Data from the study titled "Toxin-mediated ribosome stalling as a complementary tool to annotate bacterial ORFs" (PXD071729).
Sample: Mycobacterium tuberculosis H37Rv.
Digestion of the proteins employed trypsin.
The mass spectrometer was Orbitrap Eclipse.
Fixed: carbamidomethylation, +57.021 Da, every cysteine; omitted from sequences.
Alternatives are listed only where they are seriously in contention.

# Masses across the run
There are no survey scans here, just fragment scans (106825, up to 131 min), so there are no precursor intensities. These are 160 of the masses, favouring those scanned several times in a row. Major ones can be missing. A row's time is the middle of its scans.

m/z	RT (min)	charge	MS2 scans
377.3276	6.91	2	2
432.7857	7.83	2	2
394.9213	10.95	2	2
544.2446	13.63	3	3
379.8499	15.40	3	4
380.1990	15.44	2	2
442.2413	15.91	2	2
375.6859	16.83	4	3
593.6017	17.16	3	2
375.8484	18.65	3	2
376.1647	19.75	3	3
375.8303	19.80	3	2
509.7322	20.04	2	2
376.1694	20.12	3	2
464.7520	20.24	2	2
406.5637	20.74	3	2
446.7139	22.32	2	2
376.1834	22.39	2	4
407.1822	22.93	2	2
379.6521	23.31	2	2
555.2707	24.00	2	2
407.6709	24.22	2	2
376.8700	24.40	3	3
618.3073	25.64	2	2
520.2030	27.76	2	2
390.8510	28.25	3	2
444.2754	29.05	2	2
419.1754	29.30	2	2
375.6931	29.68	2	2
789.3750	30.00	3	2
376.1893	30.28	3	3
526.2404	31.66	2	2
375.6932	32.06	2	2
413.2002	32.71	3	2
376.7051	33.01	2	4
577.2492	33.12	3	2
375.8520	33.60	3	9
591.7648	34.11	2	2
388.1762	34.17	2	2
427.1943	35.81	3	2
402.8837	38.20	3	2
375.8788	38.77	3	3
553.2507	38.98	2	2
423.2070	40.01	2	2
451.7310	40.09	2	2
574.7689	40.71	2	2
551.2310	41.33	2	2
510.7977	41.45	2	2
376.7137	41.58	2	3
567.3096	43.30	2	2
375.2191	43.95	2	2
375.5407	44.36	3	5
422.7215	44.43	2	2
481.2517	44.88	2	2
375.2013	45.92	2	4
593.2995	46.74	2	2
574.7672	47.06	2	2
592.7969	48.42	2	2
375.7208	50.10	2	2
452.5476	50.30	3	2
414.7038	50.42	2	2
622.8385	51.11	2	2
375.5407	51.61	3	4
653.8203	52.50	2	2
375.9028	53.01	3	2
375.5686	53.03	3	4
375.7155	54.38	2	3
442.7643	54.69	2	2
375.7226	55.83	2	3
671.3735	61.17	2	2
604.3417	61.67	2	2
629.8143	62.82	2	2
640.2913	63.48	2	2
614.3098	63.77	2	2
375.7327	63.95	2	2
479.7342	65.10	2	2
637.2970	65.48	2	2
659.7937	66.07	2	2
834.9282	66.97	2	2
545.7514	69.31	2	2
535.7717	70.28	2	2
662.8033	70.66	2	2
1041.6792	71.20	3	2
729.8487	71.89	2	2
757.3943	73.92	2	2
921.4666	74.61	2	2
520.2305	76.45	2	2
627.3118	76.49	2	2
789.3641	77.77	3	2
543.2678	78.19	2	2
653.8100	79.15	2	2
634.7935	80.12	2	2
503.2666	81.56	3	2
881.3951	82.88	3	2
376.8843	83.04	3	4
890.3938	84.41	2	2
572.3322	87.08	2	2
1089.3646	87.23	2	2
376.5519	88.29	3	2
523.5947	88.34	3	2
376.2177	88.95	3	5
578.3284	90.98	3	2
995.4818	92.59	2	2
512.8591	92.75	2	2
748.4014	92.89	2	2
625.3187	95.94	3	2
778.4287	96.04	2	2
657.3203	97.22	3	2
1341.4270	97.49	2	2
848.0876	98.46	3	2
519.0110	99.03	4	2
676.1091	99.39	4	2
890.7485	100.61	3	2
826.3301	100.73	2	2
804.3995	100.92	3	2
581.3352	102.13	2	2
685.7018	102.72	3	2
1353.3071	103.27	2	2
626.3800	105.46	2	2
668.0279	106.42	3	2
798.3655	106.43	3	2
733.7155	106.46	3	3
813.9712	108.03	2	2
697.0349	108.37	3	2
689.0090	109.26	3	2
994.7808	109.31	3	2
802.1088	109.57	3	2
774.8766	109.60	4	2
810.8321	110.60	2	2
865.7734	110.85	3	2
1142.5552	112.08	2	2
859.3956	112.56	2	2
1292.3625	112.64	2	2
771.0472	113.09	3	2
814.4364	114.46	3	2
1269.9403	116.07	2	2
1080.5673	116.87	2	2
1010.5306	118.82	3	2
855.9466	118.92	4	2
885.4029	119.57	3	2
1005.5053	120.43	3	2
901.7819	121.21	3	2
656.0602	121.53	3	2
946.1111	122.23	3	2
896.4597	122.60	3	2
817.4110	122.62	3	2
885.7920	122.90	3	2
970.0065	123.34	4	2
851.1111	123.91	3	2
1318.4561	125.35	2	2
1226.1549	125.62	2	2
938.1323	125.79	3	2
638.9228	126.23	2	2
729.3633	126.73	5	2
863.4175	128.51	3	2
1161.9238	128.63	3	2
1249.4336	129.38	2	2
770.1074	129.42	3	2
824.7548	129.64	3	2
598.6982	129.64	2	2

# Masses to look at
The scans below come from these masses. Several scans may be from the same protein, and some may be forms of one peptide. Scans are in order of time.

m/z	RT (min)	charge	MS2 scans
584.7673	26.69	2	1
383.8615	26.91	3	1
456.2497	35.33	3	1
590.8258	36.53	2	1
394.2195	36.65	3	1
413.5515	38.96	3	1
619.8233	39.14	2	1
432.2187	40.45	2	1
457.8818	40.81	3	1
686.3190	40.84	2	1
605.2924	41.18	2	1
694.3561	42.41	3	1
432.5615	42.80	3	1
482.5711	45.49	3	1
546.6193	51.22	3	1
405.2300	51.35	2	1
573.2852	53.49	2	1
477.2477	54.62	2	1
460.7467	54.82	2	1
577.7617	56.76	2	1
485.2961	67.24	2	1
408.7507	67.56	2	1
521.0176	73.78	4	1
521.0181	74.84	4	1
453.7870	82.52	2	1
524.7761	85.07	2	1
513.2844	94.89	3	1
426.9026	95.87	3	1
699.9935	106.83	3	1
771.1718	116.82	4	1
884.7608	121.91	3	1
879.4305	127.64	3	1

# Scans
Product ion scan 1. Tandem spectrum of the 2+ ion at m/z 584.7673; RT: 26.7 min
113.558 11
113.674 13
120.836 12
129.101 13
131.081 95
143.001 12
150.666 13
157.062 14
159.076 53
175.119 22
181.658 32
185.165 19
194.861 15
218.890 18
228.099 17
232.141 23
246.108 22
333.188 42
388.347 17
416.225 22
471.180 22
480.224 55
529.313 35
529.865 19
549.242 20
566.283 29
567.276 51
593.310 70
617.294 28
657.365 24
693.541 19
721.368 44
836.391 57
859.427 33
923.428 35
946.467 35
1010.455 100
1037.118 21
Proposed peptide: SASSDQLM[+15.9949]TGR
Confidence: 99%
Next best: none found
Source protein: Possible conserved transmembrane protein (Rv3694c, O69662)
Explained peaks: {"1010.455": "y9", "131.081": "a2", "593.310": "y5", "836.391": "y7", "480.224": "y4", "159.076": "b2", "721.368": "y6", "333.188": "y3", "923.428": "y8", "529.313": "y5-CH4SO", "859.427": "y8-CH4SO", "657.365": "y6-CH4SO", "232.141": "y2", "416.225": "y4-CH4SO", "175.119": "y1", "246.108": "b3", "228.099": "b3-H2O"}

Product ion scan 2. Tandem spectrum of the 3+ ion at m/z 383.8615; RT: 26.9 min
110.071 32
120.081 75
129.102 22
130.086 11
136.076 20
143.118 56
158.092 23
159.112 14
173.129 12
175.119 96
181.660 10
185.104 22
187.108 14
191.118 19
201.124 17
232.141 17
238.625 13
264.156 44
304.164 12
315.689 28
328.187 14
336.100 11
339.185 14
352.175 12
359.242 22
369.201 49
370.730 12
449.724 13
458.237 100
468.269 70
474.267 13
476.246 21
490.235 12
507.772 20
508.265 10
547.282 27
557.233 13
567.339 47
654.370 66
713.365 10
Proposed peptide: AVSM[+15.9949]DRDALR
Confidence: 99%
Next best: none found
Source protein: CRP-like cAMP-activated global transcriptional regulator (crp, P9WMH3)
Explained peaks: {"458.237": "y8-CH4SO++", "175.119": "y1", "143.118": "a2", "315.689": "y5++", "158.092": "y1-NH3", "359.242": "y3", "474.267": "y4", "490.235": "y8++"}

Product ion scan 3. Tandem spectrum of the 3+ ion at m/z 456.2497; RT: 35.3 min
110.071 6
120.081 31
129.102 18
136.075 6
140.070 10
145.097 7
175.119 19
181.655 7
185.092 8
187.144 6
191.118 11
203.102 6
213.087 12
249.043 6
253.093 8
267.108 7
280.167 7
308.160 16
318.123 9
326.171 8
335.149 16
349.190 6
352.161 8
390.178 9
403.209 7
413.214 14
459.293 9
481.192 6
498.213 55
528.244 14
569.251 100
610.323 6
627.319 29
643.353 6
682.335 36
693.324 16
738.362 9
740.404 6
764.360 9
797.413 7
Proposed peptide: KLAEQGLVDHEK
Confidence: 90%
Next best: none found
Source protein: Manganese transport regulator (ideR_2, A0A045JFF4)
Explained peaks: {"627.319": "y5", "129.102": "y1-H2O", "413.214": "y3", "528.244": "y4", "797.413": "y7", "110.071": "Imm-H", "740.404": "y6", "610.323": "b6-NH3"}

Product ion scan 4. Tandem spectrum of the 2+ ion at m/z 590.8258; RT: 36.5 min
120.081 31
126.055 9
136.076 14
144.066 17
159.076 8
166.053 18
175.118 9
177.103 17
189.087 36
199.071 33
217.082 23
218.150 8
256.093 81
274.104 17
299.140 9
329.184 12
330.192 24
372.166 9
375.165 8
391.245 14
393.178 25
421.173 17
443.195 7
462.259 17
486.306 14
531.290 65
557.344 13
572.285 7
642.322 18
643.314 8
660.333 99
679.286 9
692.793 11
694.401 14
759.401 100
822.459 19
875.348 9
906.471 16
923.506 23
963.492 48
Proposed peptide: SAVTGAHAPLTR
Confidence: 90%
Next best: none found
Source protein: Possible conserved transmembrane protein (Rv3694c, O69662)
Explained peaks: {"923.506": "y9", "822.459": "y8", "462.259": "y9++", "906.471": "y9-NH3", "486.306": "y4", "694.401": "y6", "557.344": "y5", "175.118": "y1", "159.076": "b2"}
Further peaks fit a co-eluting peptide: DTGFVEGQQAK (2+), giving b2 217.082, y2 218.150, b3 274.104, b4 421.173, y5 531.290, y6 660.333, y7 759.401, y9 963.492

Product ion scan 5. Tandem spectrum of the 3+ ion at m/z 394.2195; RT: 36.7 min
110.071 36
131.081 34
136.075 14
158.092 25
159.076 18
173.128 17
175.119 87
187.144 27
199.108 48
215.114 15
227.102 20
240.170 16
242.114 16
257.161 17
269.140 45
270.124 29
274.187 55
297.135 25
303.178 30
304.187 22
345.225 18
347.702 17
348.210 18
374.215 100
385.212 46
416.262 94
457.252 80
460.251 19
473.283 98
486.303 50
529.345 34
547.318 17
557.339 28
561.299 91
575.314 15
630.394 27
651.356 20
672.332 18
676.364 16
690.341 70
Same neutral mass as scan 4, in a different charge state and at about the same time. Recurring here: scan 4's b2, y1, y4 and y5.
Proposed peptide: SAVTGAHAPLTR
Confidence: 99%
Next best: none found
Source protein: Possible conserved transmembrane protein (Rv3694c, O69662)
Explained peaks: {"374.215": "y7-H2O++", "175.119": "y1", "486.303": "y4", "110.071": "Imm-H", "131.081": "a2", "557.339": "y5", "158.092": "y1-NH3", "159.076": "b2", "347.702": "y6++"}

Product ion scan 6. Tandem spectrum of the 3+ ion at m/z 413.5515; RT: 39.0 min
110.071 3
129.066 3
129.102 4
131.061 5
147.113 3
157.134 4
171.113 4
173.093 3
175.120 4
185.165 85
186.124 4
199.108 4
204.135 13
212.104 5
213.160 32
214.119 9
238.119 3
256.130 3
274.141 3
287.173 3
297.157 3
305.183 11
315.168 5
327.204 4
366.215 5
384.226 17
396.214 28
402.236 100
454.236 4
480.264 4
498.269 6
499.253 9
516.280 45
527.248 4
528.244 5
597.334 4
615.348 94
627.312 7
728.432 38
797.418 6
Relative to scan 3, this peptide measures about 128.09 Da lighter. Recurring here: scan 3's y4, y5 and y7.
Proposed peptide: LAEQGLVDHEK
Confidence: 90%
Next best: none found
Source protein: Manganese transport regulator (ideR_2, A0A045JFF4)
Explained peaks: {"499.253": "b5", "627.312": "y5", "797.418": "y7", "528.244": "y4", "157.134": "a2", "454.236": "y8-H2O++", "129.102": "y1-H2O", "147.113": "y1", "110.071": "Imm-H"}
Further peaks fit a co-eluting peptide: VLVNPTGK (2+), giving y2 204.135, b2 213.160, y3 305.183, y4 402.236, y5 516.280, y6 615.348, y7 728.432

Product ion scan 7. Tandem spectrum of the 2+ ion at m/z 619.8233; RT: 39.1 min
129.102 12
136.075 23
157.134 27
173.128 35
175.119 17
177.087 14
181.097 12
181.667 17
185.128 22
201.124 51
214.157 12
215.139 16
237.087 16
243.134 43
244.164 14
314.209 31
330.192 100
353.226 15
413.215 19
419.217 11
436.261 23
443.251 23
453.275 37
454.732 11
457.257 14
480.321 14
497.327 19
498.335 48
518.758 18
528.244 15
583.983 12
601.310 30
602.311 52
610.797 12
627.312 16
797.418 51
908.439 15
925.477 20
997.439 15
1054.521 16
The same neutral mass as scan 6, in a different charge state and at about the same time. Recurring here: that scan's y4, y5 and y7.
Proposed peptide: LAEQGLVDHEK
Confidence: 99%
Next best: none found
Source protein: Manganese transport regulator (ideR_2, A0A045JFF4)
Explained peaks: {"797.418": "y7", "157.134": "a2", "185.128": "b2", "925.477": "y8", "413.215": "y3", "518.758": "y9-H2O++", "627.312": "y5", "1054.521": "y9", "528.244": "y4", "129.102": "y1-H2O", "454.732": "y8-NH3++"}

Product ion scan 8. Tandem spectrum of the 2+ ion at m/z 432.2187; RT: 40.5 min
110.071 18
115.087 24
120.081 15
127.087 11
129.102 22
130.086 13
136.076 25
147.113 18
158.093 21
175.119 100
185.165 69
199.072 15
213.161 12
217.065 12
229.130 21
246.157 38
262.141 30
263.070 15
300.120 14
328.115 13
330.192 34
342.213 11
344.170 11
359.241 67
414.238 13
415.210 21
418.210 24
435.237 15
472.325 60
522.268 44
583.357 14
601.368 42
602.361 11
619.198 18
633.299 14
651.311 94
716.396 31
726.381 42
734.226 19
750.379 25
Proposed peptide: M[+15.9949]DEILAR
Confidence: 65%
Next best: M[+15.9949]DELLAR (30%)
Mass alone cannot separate the I and L versions.
Source protein: CRP-like cAMP-activated global transcriptional regulator (crp, P9WMH3) (or a close relative)
Explained peaks (first sequence): {"175.119": "y1", "359.241": "y3", "472.325": "y4", "601.368": "y5", "246.157": "y2", "716.396": "y6", "158.093": "y1-NH3", "229.130": "y2-NH3", "263.070": "b2", "199.072": "b2-CH4SO", "583.357": "y5-H2O", "328.115": "b3-CH4SO", "342.213": "y3-NH3"}

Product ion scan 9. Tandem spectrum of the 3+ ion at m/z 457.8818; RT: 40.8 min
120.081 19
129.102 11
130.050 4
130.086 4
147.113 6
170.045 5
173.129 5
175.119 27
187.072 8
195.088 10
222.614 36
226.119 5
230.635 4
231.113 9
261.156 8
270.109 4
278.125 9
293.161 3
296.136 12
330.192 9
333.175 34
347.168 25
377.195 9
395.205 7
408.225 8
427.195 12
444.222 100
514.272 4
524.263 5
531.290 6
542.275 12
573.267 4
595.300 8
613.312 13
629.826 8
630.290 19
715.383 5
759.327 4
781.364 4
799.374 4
Proposed peptide: GHTVFAEGEPGDR
Confidence: 99%
Next best: none found
Source protein: CRP-like cAMP-activated global transcriptional regulator (crp, P9WMH3)
Explained peaks: {"444.222": "y4", "222.614": "y4++", "175.119": "y1", "347.168": "y3", "630.290": "y6", "120.081": "Imm-F", "613.312": "b6", "296.136": "b3", "542.275": "b5", "427.195": "y4-NH3", "195.088": "b2", "377.195": "b4-H2O", "278.125": "b3-H2O", "187.072": "int. EG", "595.300": "b6-H2O", "395.205": "b4", "524.263": "b5-H2O", "799.374": "b8", "781.364": "b8-H2O", "270.109": "int. PGD", "759.327": "y7", "573.267": "y5"}

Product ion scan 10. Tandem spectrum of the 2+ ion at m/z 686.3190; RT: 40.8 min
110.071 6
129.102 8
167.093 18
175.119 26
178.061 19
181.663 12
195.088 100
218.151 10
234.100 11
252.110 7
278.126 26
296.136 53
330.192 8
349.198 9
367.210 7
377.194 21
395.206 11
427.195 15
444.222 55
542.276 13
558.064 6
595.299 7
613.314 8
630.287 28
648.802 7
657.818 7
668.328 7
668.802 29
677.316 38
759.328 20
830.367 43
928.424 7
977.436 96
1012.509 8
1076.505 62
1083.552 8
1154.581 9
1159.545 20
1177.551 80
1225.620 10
The same neutral mass as scan 9, at another charge and at about the same time. The peaks in common include that scan's b3, b4, b5, b6, y1, y4, y6 and y7.
Proposed peptide: GHTVFAEGEPGDR
Confidence: 99%
Next best: none found
Source protein: CRP-like cAMP-activated global transcriptional regulator (crp, P9WMH3)
Explained peaks: {"195.088": "b2", "977.436": "y9", "1177.551": "y11", "1076.505": "y10", "444.222": "y4", "296.136": "b3", "830.367": "y8", "677.316": "precursor-H2O++", "630.287": "y6", "278.126": "b3-H2O", "175.119": "y1", "377.194": "b4-H2O", "1159.545": "y11-H2O", "759.328": "y7", "167.093": "a2", "427.195": "y4-NH3", "542.276": "b5", "395.206": "b4", "613.314": "b6", "595.299": "b6-H2O", "648.802": "y12-H2O++", "657.818": "y12++", "928.424": "b9", "367.210": "a4", "110.071": "Imm-H"}

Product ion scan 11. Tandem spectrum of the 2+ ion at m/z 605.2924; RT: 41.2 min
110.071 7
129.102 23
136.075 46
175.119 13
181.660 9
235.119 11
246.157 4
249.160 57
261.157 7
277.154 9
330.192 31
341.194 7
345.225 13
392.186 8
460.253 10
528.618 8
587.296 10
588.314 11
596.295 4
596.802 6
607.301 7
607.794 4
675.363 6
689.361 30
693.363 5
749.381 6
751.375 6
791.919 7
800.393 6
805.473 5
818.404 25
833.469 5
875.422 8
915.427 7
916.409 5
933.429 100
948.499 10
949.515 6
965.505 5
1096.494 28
Proposed peptide: LYDETQDVAR
Confidence: 99%
Next best: none found
Source protein: Conserved protein (Rv1732c, P71990)
Explained peaks: {"933.429": "y8", "249.160": "a2", "136.075": "Imm-Y", "689.361": "y6", "1096.494": "y9", "818.404": "y7", "175.119": "y1", "345.225": "y3", "588.314": "y5", "460.253": "y4", "277.154": "b2", "392.186": "b3", "915.427": "y8-H2O", "800.393": "y7-H2O", "596.802": "precursor-H2O++ 13C", "916.409": "y8-NH3", "246.157": "y2", "596.295": "precursor-H2O++"}

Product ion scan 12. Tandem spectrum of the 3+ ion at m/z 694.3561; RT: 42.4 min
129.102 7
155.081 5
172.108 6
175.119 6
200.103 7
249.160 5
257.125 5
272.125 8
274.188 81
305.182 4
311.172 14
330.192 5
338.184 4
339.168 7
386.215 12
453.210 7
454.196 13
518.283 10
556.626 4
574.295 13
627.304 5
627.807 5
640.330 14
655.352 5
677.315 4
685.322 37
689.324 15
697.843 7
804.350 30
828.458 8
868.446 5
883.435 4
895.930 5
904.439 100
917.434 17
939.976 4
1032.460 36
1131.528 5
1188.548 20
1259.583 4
Proposed peptide: GQLDDSRPGNGRPVTAADVR
Confidence: 60%
Next best: none found
Source protein: Conserved protein (Rv1732c, P71990), if the peptide is right
Explained peaks: {"904.439": "b18++", "274.188": "y2", "828.458": "y8", "175.119": "y1", "627.807": "b12++ 13C", "627.304": "b12++", "895.930": "b18-NH3++", "655.352": "y13++", "883.435": "y17-NH3++", "939.976": "y18-NH3++"}

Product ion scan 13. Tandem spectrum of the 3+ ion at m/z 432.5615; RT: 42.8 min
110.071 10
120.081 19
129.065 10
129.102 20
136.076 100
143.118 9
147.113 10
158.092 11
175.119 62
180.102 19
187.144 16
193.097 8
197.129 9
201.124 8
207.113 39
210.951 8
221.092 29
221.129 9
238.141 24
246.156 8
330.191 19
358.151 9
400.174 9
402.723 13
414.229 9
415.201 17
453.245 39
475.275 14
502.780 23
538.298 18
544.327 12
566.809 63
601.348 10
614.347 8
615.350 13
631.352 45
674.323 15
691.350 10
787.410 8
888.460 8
Proposed peptide: YGAVTLTDSGRR
Confidence: 99%
Next best: none found
Source protein: Manganese transport regulator (ideR_2, A0A045JFF4)
Explained peaks: {"136.076": "Imm-Y", "566.809": "y11++", "175.119": "y1", "453.245": "y8++", "221.092": "b2", "238.141": "y4++", "502.780": "y9++", "538.298": "y10++", "674.323": "y6-NH3", "475.275": "y4", "402.723": "y7++", "158.092": "y1-NH3", "129.065": "int. GA", "691.350": "y6", "193.097": "a2", "201.124": "int. VT", "787.410": "y7-NH3", "888.460": "y8-NH3"}

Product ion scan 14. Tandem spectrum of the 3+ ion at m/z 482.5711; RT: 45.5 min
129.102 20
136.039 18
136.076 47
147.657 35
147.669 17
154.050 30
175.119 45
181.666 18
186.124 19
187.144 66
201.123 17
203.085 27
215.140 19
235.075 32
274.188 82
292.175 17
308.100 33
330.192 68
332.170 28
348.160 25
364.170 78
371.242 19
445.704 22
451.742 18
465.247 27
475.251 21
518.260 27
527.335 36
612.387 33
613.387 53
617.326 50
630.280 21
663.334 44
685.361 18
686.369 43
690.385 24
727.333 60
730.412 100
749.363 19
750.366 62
Proposed peptide: GTNVIAYPGM[+15.9949]NHR
Confidence: 90%
Next best: none found
Source protein: Putative cytochrome P450 136 (cyp136, P9WPM7)
Explained peaks: {"364.170": "y6++", "727.333": "y6", "136.076": "Imm-Y", "175.119": "y1", "663.334": "y6-CH4SO", "332.170": "y6-CH4SO++", "445.704": "y7++", "630.280": "y5"}

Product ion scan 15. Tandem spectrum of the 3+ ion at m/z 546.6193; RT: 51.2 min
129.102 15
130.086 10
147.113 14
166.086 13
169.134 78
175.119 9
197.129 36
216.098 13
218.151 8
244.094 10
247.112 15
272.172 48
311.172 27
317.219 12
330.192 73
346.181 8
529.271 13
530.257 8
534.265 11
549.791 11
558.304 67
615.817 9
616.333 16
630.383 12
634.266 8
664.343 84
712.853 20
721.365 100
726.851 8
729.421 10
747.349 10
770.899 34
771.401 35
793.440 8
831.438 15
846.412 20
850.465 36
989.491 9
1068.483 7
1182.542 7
Proposed peptide: PVNPDQRPSIGCGIK
Confidence: 99%
Next best: none found
Source protein: Conserved protein (Rv1732c, P71990)
Explained peaks: {"721.365": "y13++", "664.343": "y12++", "169.134": "a2", "558.304": "y10++", "197.129": "b2", "771.401": "y14++ 13C", "770.899": "y14++", "311.172": "b3", "712.853": "y13-NH3++", "831.438": "y8", "129.102": "y1-H2O", "147.113": "y1", "216.098": "int. DQ-CO", "317.219": "y3", "549.791": "y10-NH3++", "244.094": "int. DQ", "130.086": "y1-NH3", "615.817": "y11++"}

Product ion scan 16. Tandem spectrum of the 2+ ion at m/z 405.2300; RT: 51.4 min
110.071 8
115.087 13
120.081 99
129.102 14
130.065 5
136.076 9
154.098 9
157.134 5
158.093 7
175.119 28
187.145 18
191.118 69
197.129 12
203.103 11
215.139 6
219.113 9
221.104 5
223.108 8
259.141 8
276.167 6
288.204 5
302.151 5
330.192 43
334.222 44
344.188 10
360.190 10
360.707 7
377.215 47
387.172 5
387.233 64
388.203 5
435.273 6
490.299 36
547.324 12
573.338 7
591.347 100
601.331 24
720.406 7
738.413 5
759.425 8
Proposed peptide: AFTITTR
Confidence: 99%
Next best: none found
Source protein: Putative cytochrome P450 136 (cyp136, P9WPM7)
Explained peaks: {"591.347": "y5", "120.081": "Imm-F", "191.118": "a2", "377.215": "y3", "490.299": "y4", "175.119": "y1", "187.145": "int. TI-CO", "197.129": "int. TI-H2O", "203.103": "int. TT", "360.190": "y3-NH3", "219.113": "b2", "259.141": "y2-NH3", "360.707": "y6-H2O++", "158.093": "y1-NH3", "720.406": "y6-H2O", "573.338": "y5-H2O", "276.167": "y2", "215.139": "int. TI", "738.413": "y6", "302.151": "b3-H2O"}

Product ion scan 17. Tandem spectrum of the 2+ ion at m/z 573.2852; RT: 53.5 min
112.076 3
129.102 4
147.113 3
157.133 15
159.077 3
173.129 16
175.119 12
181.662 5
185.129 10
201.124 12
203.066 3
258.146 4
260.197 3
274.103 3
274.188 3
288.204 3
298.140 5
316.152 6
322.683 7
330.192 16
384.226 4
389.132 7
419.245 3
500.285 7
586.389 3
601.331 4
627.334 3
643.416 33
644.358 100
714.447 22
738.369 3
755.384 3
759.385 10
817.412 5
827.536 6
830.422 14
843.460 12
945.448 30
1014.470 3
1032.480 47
Proposed peptide: ISDADPQMLR
Confidence: 99%
Next best: none found
Source protein: Manganese transport regulator (ideR_2, A0A045JFF4)
Explained peaks: {"644.358": "y5", "1032.480": "y9", "945.448": "y8", "173.129": "a2", "830.422": "y7", "201.124": "b2", "175.119": "y1", "759.385": "y6", "322.683": "y5++", "389.132": "int. SDAD", "316.152": "b3", "298.140": "b3-H2O", "274.103": "int. SDA", "203.066": "int. SD", "627.334": "y5-NH3", "419.245": "y3", "1014.470": "y9-H2O", "288.204": "y2"}

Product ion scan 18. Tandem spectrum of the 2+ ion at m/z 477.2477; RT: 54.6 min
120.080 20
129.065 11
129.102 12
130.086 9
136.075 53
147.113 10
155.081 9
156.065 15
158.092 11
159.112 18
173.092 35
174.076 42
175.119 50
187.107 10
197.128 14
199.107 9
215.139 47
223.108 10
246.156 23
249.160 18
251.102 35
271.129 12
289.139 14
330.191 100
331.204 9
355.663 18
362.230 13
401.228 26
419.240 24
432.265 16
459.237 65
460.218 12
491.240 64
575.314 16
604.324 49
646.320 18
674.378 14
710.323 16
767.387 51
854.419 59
Proposed peptide: VSYICVGR
Confidence: 99%
Next best: none found
Source protein: Glycolipid sulfotransferase Rv1373 (Rv1373, P9WGB9) (or a close relative)
Explained peaks: {"491.240": "y4", "854.419": "y7", "136.075": "Imm-Y", "767.387": "y6", "175.119": "y1", "604.324": "y5", "159.112": "a2", "158.092": "y1-NH3", "187.107": "b2"}

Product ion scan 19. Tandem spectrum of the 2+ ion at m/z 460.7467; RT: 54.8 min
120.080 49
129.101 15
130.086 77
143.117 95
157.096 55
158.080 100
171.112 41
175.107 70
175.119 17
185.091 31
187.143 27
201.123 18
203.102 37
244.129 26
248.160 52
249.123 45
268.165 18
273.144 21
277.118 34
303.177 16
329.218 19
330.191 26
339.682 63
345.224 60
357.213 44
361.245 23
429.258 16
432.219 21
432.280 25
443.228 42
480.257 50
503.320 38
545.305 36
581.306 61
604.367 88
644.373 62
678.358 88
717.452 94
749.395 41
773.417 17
Proposed peptide: FEVIEGAR
Confidence: 98%
Next best: none found
Source protein: Probable oxidoreductase (Rv0077c, O53622)
Explained peaks: {"644.373": "y6", "120.080": "Imm-F", "249.123": "a2", "545.305": "y5", "277.118": "b2", "432.219": "y4", "175.119": "y1", "773.417": "y7", "303.177": "y3"}

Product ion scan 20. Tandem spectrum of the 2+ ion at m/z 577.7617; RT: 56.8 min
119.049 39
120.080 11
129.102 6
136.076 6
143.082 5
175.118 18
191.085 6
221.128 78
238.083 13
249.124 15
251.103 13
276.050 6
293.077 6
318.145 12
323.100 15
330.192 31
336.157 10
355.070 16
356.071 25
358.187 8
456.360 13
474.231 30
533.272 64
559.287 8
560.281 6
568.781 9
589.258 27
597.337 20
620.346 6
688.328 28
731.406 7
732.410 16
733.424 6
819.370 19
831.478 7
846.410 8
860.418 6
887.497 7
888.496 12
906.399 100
Proposed peptide: TFSMVDSPDR
Confidence: 99%
Next best: none found
Source protein: Probable oxidoreductase (Rv0077c, O53622)
Explained peaks: {"906.399": "y8", "221.128": "a2", "474.231": "y4", "688.328": "y6", "589.258": "y5", "819.370": "y7", "175.118": "y1", "249.124": "b2", "318.145": "b3-H2O", "120.080": "Imm-F", "336.157": "b3"}

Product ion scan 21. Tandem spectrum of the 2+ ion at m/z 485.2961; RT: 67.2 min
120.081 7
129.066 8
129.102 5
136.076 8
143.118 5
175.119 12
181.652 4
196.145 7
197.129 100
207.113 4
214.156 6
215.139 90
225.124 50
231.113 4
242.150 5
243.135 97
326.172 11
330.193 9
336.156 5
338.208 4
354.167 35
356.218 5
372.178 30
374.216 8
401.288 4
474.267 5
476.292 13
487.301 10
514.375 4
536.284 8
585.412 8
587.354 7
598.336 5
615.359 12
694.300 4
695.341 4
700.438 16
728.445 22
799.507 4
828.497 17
Proposed peptide: QLLQLAQR
Confidence: 99%
Next best: none found
Source protein: CRP-like cAMP-activated global transcriptional regulator (crp, P9WMH3)
Explained peaks: {"225.124": "b2-NH3", "728.445": "y6", "476.292": "precursor-H2O++", "175.119": "y1", "615.359": "y5", "487.301": "y4", "374.216": "y3", "214.156": "a2", "598.336": "y5-NH3", "242.150": "b2", "338.208": "b3-NH3"}
Further peaks fit a co-eluting peptide: AAGADALIIR (2+), giving y3 401.288, y4 514.375, y5 585.412, y6 700.438, y8 828.497

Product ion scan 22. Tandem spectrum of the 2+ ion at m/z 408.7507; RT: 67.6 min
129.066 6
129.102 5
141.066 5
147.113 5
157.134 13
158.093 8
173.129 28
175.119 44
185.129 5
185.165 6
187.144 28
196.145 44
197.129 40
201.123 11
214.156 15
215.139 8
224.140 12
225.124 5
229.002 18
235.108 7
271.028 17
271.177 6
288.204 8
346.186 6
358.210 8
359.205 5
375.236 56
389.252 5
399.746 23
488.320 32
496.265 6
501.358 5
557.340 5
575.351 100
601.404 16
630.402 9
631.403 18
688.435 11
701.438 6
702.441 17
Proposed peptide: QLSLSLR
Confidence: 99%
Next best: none found
Source protein: Probable oxidoreductase (Rv0077c, O53622)
Explained peaks: {"575.351": "y5", "375.236": "y3", "175.119": "y1", "488.320": "y4", "173.129": "int. LS-CO", "399.746": "precursor-H2O++", "214.156": "a2", "224.140": "b2-H2O", "201.123": "int. LS", "688.435": "y6", "288.204": "y2", "358.210": "y3-NH3", "158.093": "y1-NH3", "271.177": "y2-NH3", "557.340": "y5-H2O", "225.124": "b2-NH3"}

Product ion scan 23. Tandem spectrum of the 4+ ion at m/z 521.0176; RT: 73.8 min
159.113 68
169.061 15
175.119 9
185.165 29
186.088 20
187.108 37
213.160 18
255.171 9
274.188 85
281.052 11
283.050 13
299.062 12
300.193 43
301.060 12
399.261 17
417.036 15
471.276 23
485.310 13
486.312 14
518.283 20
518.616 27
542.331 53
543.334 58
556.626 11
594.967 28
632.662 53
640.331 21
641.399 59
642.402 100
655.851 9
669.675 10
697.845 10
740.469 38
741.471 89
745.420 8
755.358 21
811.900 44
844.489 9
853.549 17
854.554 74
Proposed peptide: GQLDDSRPGNGRPVTAADVR
Confidence: 90%
Next best: none found
Source protein: Conserved protein (Rv1732c, P71990)
Explained peaks: {"274.188": "y2", "632.662": "y18+++", "594.967": "y17+++", "518.616": "y15+++ 13C", "518.283": "y15+++", "186.088": "b2", "169.061": "b2-NH3", "556.626": "y16+++", "175.119": "y1"}
Further peaks fit a co-eluting peptide: SVIVVGPQLK (2+), giving b2 187.108, b3 300.193, b4 399.261, y4 485.310, y5 542.331, y6 641.399, y7 740.469, y8 853.549

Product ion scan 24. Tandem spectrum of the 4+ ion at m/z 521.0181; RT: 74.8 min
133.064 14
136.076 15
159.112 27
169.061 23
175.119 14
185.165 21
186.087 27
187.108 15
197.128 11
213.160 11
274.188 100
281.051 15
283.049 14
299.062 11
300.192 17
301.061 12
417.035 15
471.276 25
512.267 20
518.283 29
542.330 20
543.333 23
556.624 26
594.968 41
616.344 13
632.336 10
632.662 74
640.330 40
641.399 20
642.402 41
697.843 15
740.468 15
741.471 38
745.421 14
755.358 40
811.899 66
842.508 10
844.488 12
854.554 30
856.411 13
The same precursor as scan 23. Shared peaks include scan 23's b2, y1, y2, y15+++, y16+++, y17+++ and y18+++.
Proposed peptide: GQLDDSRPGNGRPVTAADVR
Confidence: 90%
Next best: none found
Source protein: Conserved protein (Rv1732c, P71990)
Explained peaks: {"274.188": "y2", "632.662": "y18+++", "594.968": "y17+++", "518.283": "y15+++", "186.087": "b2", "556.624": "y16+++", "169.061": "b2-NH3", "175.119": "y1", "632.336": "y6"}
Further peaks fit a co-eluting peptide: SVIVVGPQLK (2+), giving b2 187.108, b3 300.192, y5 542.330, y6 641.399, y7 740.468

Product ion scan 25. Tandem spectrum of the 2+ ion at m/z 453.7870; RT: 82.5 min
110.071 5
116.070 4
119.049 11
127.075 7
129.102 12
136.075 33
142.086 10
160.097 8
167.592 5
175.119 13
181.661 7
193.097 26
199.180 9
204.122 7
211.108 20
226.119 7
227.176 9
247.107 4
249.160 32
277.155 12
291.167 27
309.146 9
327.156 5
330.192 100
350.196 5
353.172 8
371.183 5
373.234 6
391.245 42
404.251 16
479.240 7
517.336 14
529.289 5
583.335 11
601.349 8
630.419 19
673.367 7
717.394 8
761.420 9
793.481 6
Proposed peptide: LYIIISGK
Confidence: 99%
Next best: none found
Source protein: CRP-like cAMP-activated global transcriptional regulator (crp, P9WMH3)
Explained peaks: {"136.075": "Imm-Y", "249.160": "a2", "291.167": "y3", "630.419": "y6", "404.251": "y4", "517.336": "y5", "129.102": "y1-H2O", "277.155": "b2", "793.481": "y7"}

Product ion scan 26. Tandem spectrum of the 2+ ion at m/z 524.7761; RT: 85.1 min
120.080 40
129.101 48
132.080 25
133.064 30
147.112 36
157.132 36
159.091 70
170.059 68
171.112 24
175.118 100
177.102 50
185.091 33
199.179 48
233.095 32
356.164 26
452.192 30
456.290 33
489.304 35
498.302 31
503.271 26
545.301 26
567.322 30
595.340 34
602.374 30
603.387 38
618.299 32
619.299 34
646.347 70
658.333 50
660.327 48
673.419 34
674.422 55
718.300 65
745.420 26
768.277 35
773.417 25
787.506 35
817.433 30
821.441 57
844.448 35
Proposed peptide: GFALDADALR
Confidence: 99%
Next best: none found
Source protein: Probable N-succinyldiaminopimelate aminotransferase DapC (dapC, P9WPZ5)
Explained peaks: {"175.118": "y1", "177.102": "a2", "660.327": "y6", "120.080": "Imm-F", "844.448": "y8", "545.301": "y5", "773.417": "y7"}

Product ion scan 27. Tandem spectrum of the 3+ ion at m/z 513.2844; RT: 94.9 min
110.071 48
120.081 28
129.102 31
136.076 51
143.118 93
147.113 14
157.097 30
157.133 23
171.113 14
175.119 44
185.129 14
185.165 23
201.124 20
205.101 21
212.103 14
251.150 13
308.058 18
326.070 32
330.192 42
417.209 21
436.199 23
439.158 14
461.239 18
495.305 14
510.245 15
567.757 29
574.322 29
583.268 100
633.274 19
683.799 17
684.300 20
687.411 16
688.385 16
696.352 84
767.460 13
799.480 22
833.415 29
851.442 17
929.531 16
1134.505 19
Proposed peptide: ATIHPPAYLLDQAK
Confidence: 90%
Next best: none found
Source protein: Putative cytochrome P450 136 (cyp136, P9WPM7)
Explained peaks: {"136.076": "Imm-Y", "110.071": "Imm-H", "129.102": "y1-H2O", "574.322": "y5", "833.415": "b8-H2O", "201.124": "y2-NH3", "461.239": "y4", "851.442": "b8", "688.385": "b7", "687.411": "y6", "147.113": "y1"}
Further peaks fit a co-eluting peptide: GLTMDDAHIFCTR (3+), giving b2 171.113, y1 175.119, y3 436.199, y4 583.268, y5 696.352, y9 1134.505

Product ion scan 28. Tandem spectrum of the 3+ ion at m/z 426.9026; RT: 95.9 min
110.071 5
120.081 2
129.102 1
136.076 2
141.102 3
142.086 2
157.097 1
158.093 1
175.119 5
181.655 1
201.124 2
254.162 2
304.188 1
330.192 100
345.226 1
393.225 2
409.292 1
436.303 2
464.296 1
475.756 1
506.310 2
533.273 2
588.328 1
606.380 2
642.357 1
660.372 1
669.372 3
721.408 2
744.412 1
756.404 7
Proposed peptide: IAPPFAELGHAR
Confidence: 60%
Next best: VLDIDDLYRR isolated at M+1 (20%)
The evidence is split between these peptides.
Source protein: Glycolipid sulfotransferase Rv1373 (Rv1373, P9WGB9) (or a close relative), if the peptide is right
Explained peaks (first sequence): {"175.119": "y1", "110.071": "Imm-H", "120.081": "Imm-F", "158.093": "y1-NH3"}

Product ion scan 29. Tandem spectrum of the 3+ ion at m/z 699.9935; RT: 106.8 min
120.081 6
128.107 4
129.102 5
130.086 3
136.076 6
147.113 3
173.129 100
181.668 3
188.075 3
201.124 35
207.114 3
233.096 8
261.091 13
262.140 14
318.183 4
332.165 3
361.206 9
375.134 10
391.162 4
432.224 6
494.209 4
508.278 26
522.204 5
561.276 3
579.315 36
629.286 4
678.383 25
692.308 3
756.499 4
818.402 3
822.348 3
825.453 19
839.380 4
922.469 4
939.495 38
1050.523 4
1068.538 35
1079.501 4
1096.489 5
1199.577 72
Proposed peptide: HGWTFPYLYDETQDVAR
Confidence: 60%
Next best: none found
Source protein: Conserved protein (Rv1732c, P71990), if the peptide is right
Explained peaks: {"136.076": "Imm-Y", "120.081": "Imm-F", "1096.489": "y9", "629.286": "b5", "818.402": "y7"}
Further peaks fit a co-eluting peptide: TVMENFVAFVDK (2+), giving y1 147.113, b2 201.124, y2 262.140, b3 332.165, y3 361.206, y4 508.278, y5 579.315, y6 678.383, y7 825.453, y8 939.495, y9 1068.538, y10 1199.577

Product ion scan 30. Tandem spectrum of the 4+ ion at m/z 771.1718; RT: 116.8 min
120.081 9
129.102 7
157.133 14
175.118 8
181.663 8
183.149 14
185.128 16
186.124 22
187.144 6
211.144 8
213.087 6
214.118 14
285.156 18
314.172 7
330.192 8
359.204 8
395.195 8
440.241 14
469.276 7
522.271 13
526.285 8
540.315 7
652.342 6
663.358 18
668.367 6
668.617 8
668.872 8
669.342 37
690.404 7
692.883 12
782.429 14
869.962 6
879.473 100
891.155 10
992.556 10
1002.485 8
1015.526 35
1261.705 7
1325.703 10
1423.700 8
Proposed peptide: LAEPPPGSGLKPVVGDAGLPILGHM[+15.9949]IEMLR isolated at M+1
Confidence: 35%
Next best: LAEPPPGSGLKPVVGDAGLPILGHMIEM[+15.9949]LR isolated at M+1 (25%)
These differ only in where the modification sits.
Source protein: Putative cytochrome P450 136 (cyp136, P9WPM7), if the peptide is right
Explained peaks (first sequence): {"663.358": "y11++", "185.128": "b2", "157.133": "a2", "1325.703": "y11", "1002.485": "y8", "175.118": "y1", "314.172": "b3", "1261.705": "y11-CH4SO", "869.962": "y16++"}

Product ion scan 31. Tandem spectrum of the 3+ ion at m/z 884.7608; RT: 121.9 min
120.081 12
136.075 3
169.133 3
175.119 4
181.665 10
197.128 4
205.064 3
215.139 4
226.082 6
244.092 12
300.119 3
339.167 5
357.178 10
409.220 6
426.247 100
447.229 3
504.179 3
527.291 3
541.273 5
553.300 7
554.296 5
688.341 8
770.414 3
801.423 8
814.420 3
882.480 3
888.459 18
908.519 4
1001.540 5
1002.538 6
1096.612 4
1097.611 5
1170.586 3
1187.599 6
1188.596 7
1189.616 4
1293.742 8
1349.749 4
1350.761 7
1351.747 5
Proposed peptide: ENLLTIM[+15.9949]GPSDMFGELSIFDPGPR
Confidence: 55%
Next best: ENLLTIMGPSDM[+15.9949]FGELSIFDPGPR (35%)
These differ only in where the modification sits.
Source protein: CRP-like cAMP-activated global transcriptional regulator (crp, P9WMH3)
Explained peaks (first sequence): {"426.247": "y4", "888.459": "b8", "244.092": "b2", "120.081": "Imm-F", "357.178": "b3", "688.341": "y6", "801.423": "y7", "1188.596": "y11 13C", "553.300": "b5-H2O", "1002.538": "y9 13C", "409.220": "y4-NH3", "1187.599": "y11", "226.082": "b2-H2O", "339.167": "b3-H2O", "1001.540": "y9", "541.273": "y5", "197.128": "int. LT-H2O", "215.139": "int. LT", "175.119": "y1", "1170.586": "y11-NH3", "205.064": "int. M[+15.9949]G", "300.119": "int. PSD"}

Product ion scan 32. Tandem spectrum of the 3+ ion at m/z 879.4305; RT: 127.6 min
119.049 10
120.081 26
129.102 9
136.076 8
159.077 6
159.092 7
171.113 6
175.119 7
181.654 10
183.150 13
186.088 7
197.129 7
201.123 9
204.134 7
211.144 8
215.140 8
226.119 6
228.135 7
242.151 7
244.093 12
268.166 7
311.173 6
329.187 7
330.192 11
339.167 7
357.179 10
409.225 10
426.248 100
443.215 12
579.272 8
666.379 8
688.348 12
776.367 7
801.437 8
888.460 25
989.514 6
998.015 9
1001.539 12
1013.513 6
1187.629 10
Proposed peptide: ENLLTIMGPSDMFGELSIFDPGPR
Confidence: 90%
Next best: none found
Source protein: CRP-like cAMP-activated global transcriptional regulator (crp, P9WMH3)
Explained peaks: {"426.248": "y4", "120.081": "Imm-F", "888.460": "y8", "688.348": "y6", "1001.539": "y9", "244.093": "b2", "1187.629": "y11", "409.225": "y4-NH3", "357.179": "b3", "201.123": "int. LS", "801.437": "y7", "215.140": "int. LT", "666.379": "b6-H2O", "329.187": "y3", "339.167": "b3-H2O", "175.119": "y1", "197.129": "int. LT-H2O", "228.135": "int. NL"}

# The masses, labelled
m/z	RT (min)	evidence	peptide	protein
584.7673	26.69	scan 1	SASSDQLM[+15.9949]TGR	Possible conserved transmembrane protein (O69662)
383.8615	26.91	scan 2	AVSM[+15.9949]DRDALR	crp
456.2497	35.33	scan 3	KLAEQGLVDHEK	Manganese transport regulator (A0A045JFF4)
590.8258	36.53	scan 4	SAVTGAHAPLTR	Possible conserved transmembrane protein (O69662)
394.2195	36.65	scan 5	SAVTGAHAPLTR	Possible conserved transmembrane protein (O69662)
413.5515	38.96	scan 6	LAEQGLVDHEK	Manganese transport regulator (A0A045JFF4)
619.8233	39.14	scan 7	LAEQGLVDHEK	Manganese transport regulator (A0A045JFF4)
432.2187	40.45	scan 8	M[+15.9949]DEILAR (I or L uncertain)	crp (or a close relative)
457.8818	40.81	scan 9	GHTVFAEGEPGDR	crp
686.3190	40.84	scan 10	GHTVFAEGEPGDR	crp
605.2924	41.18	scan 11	LYDETQDVAR	Conserved protein (P71990)
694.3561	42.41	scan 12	GQLDDSRPGNGRPVTAADVR (uncertain)	Conserved protein (P71990), if the peptide is right
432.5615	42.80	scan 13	YGAVTLTDSGRR	Manganese transport regulator (A0A045JFF4)
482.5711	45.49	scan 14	GTNVIAYPGM[+15.9949]NHR	cyp136
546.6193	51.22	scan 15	PVNPDQRPSIGCGIK	Conserved protein (P71990)
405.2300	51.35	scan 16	AFTITTR	cyp136
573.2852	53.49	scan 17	ISDADPQMLR	Manganese transport regulator (A0A045JFF4)
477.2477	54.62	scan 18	VSYICVGR	Rv1373 (or a close relative)
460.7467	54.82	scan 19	FEVIEGAR	Probable oxidoreductase (O53622)
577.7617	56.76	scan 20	TFSMVDSPDR	Probable oxidoreductase (O53622)
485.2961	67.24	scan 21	QLLQLAQR	crp
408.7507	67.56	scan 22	QLSLSLR	Probable oxidoreductase (O53622)
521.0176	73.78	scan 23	GQLDDSRPGNGRPVTAADVR	Conserved protein (P71990)
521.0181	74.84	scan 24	GQLDDSRPGNGRPVTAADVR	Conserved protein (P71990)
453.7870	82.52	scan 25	LYIIISGK	crp
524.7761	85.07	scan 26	GFALDADALR	dapC
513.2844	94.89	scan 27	ATIHPPAYLLDQAK	cyp136
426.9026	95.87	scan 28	IAPPFAELGHAR (uncertain)	Rv1373 (or a close relative), if the peptide is right
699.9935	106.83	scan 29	HGWTFPYLYDETQDVAR (uncertain)	Conserved protein (P71990), if the peptide is right
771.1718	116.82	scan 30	LAEPPPGSGLKPVVGDAGLPILGHM[+15.9949]IEMLR isolated at M+1 (only a guess)	cyp136, if the peptide is right
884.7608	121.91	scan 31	ENLLTIM[+15.9949]GPSDMFGELSIFDPGPR (site uncertain)	crp
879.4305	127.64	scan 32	ENLLTIMGPSDMFGELSIFDPGPR	crp

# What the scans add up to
- Scans 1, 4 and 5: 2 peptides of Possible conserved transmembrane protein (Rv3694c, O69662). These scans cover residues 51-61 and 71-82 of its 330 residues.
- Scans 2, 8, 9, 10, 21, 25, 31 and 32: 6 peptides of CRP-like cAMP-activated global transcriptional regulator (crp, P9WMH3). These scans cover residues 1-7, 34-54, 66-89, 101-110 and 153-160 of its 224 residues. 1 of the peptides could also come from a close relative.
- Scans 3, 6, 7, 13 and 17: 4 peptides of Manganese transport regulator (ideR_2, A0A045JFF4). These scans cover residues 54-77 and 168-177 of its 228 residues.
- Scans 11, 15, 23 and 24: 3 peptides of Conserved protein (Rv1732c, P71990). These scans cover residues 104-113, 136-155 and 166-180 of its 182 residues. Scans 12 and 29 may belong here too.
- Scans 14, 16 and 27: 3 peptides of Putative cytochrome P450 136 (cyp136, P9WPM7). These scans cover residues 2-15, 223-229 and 387-399 of its 492 residues. Scan 30 may belong here too.
- Scans 19, 20 and 22: 3 peptides of Probable oxidoreductase (Rv0077c, O53622). These scans cover residues 195-201 and 247-264 of its 276 residues.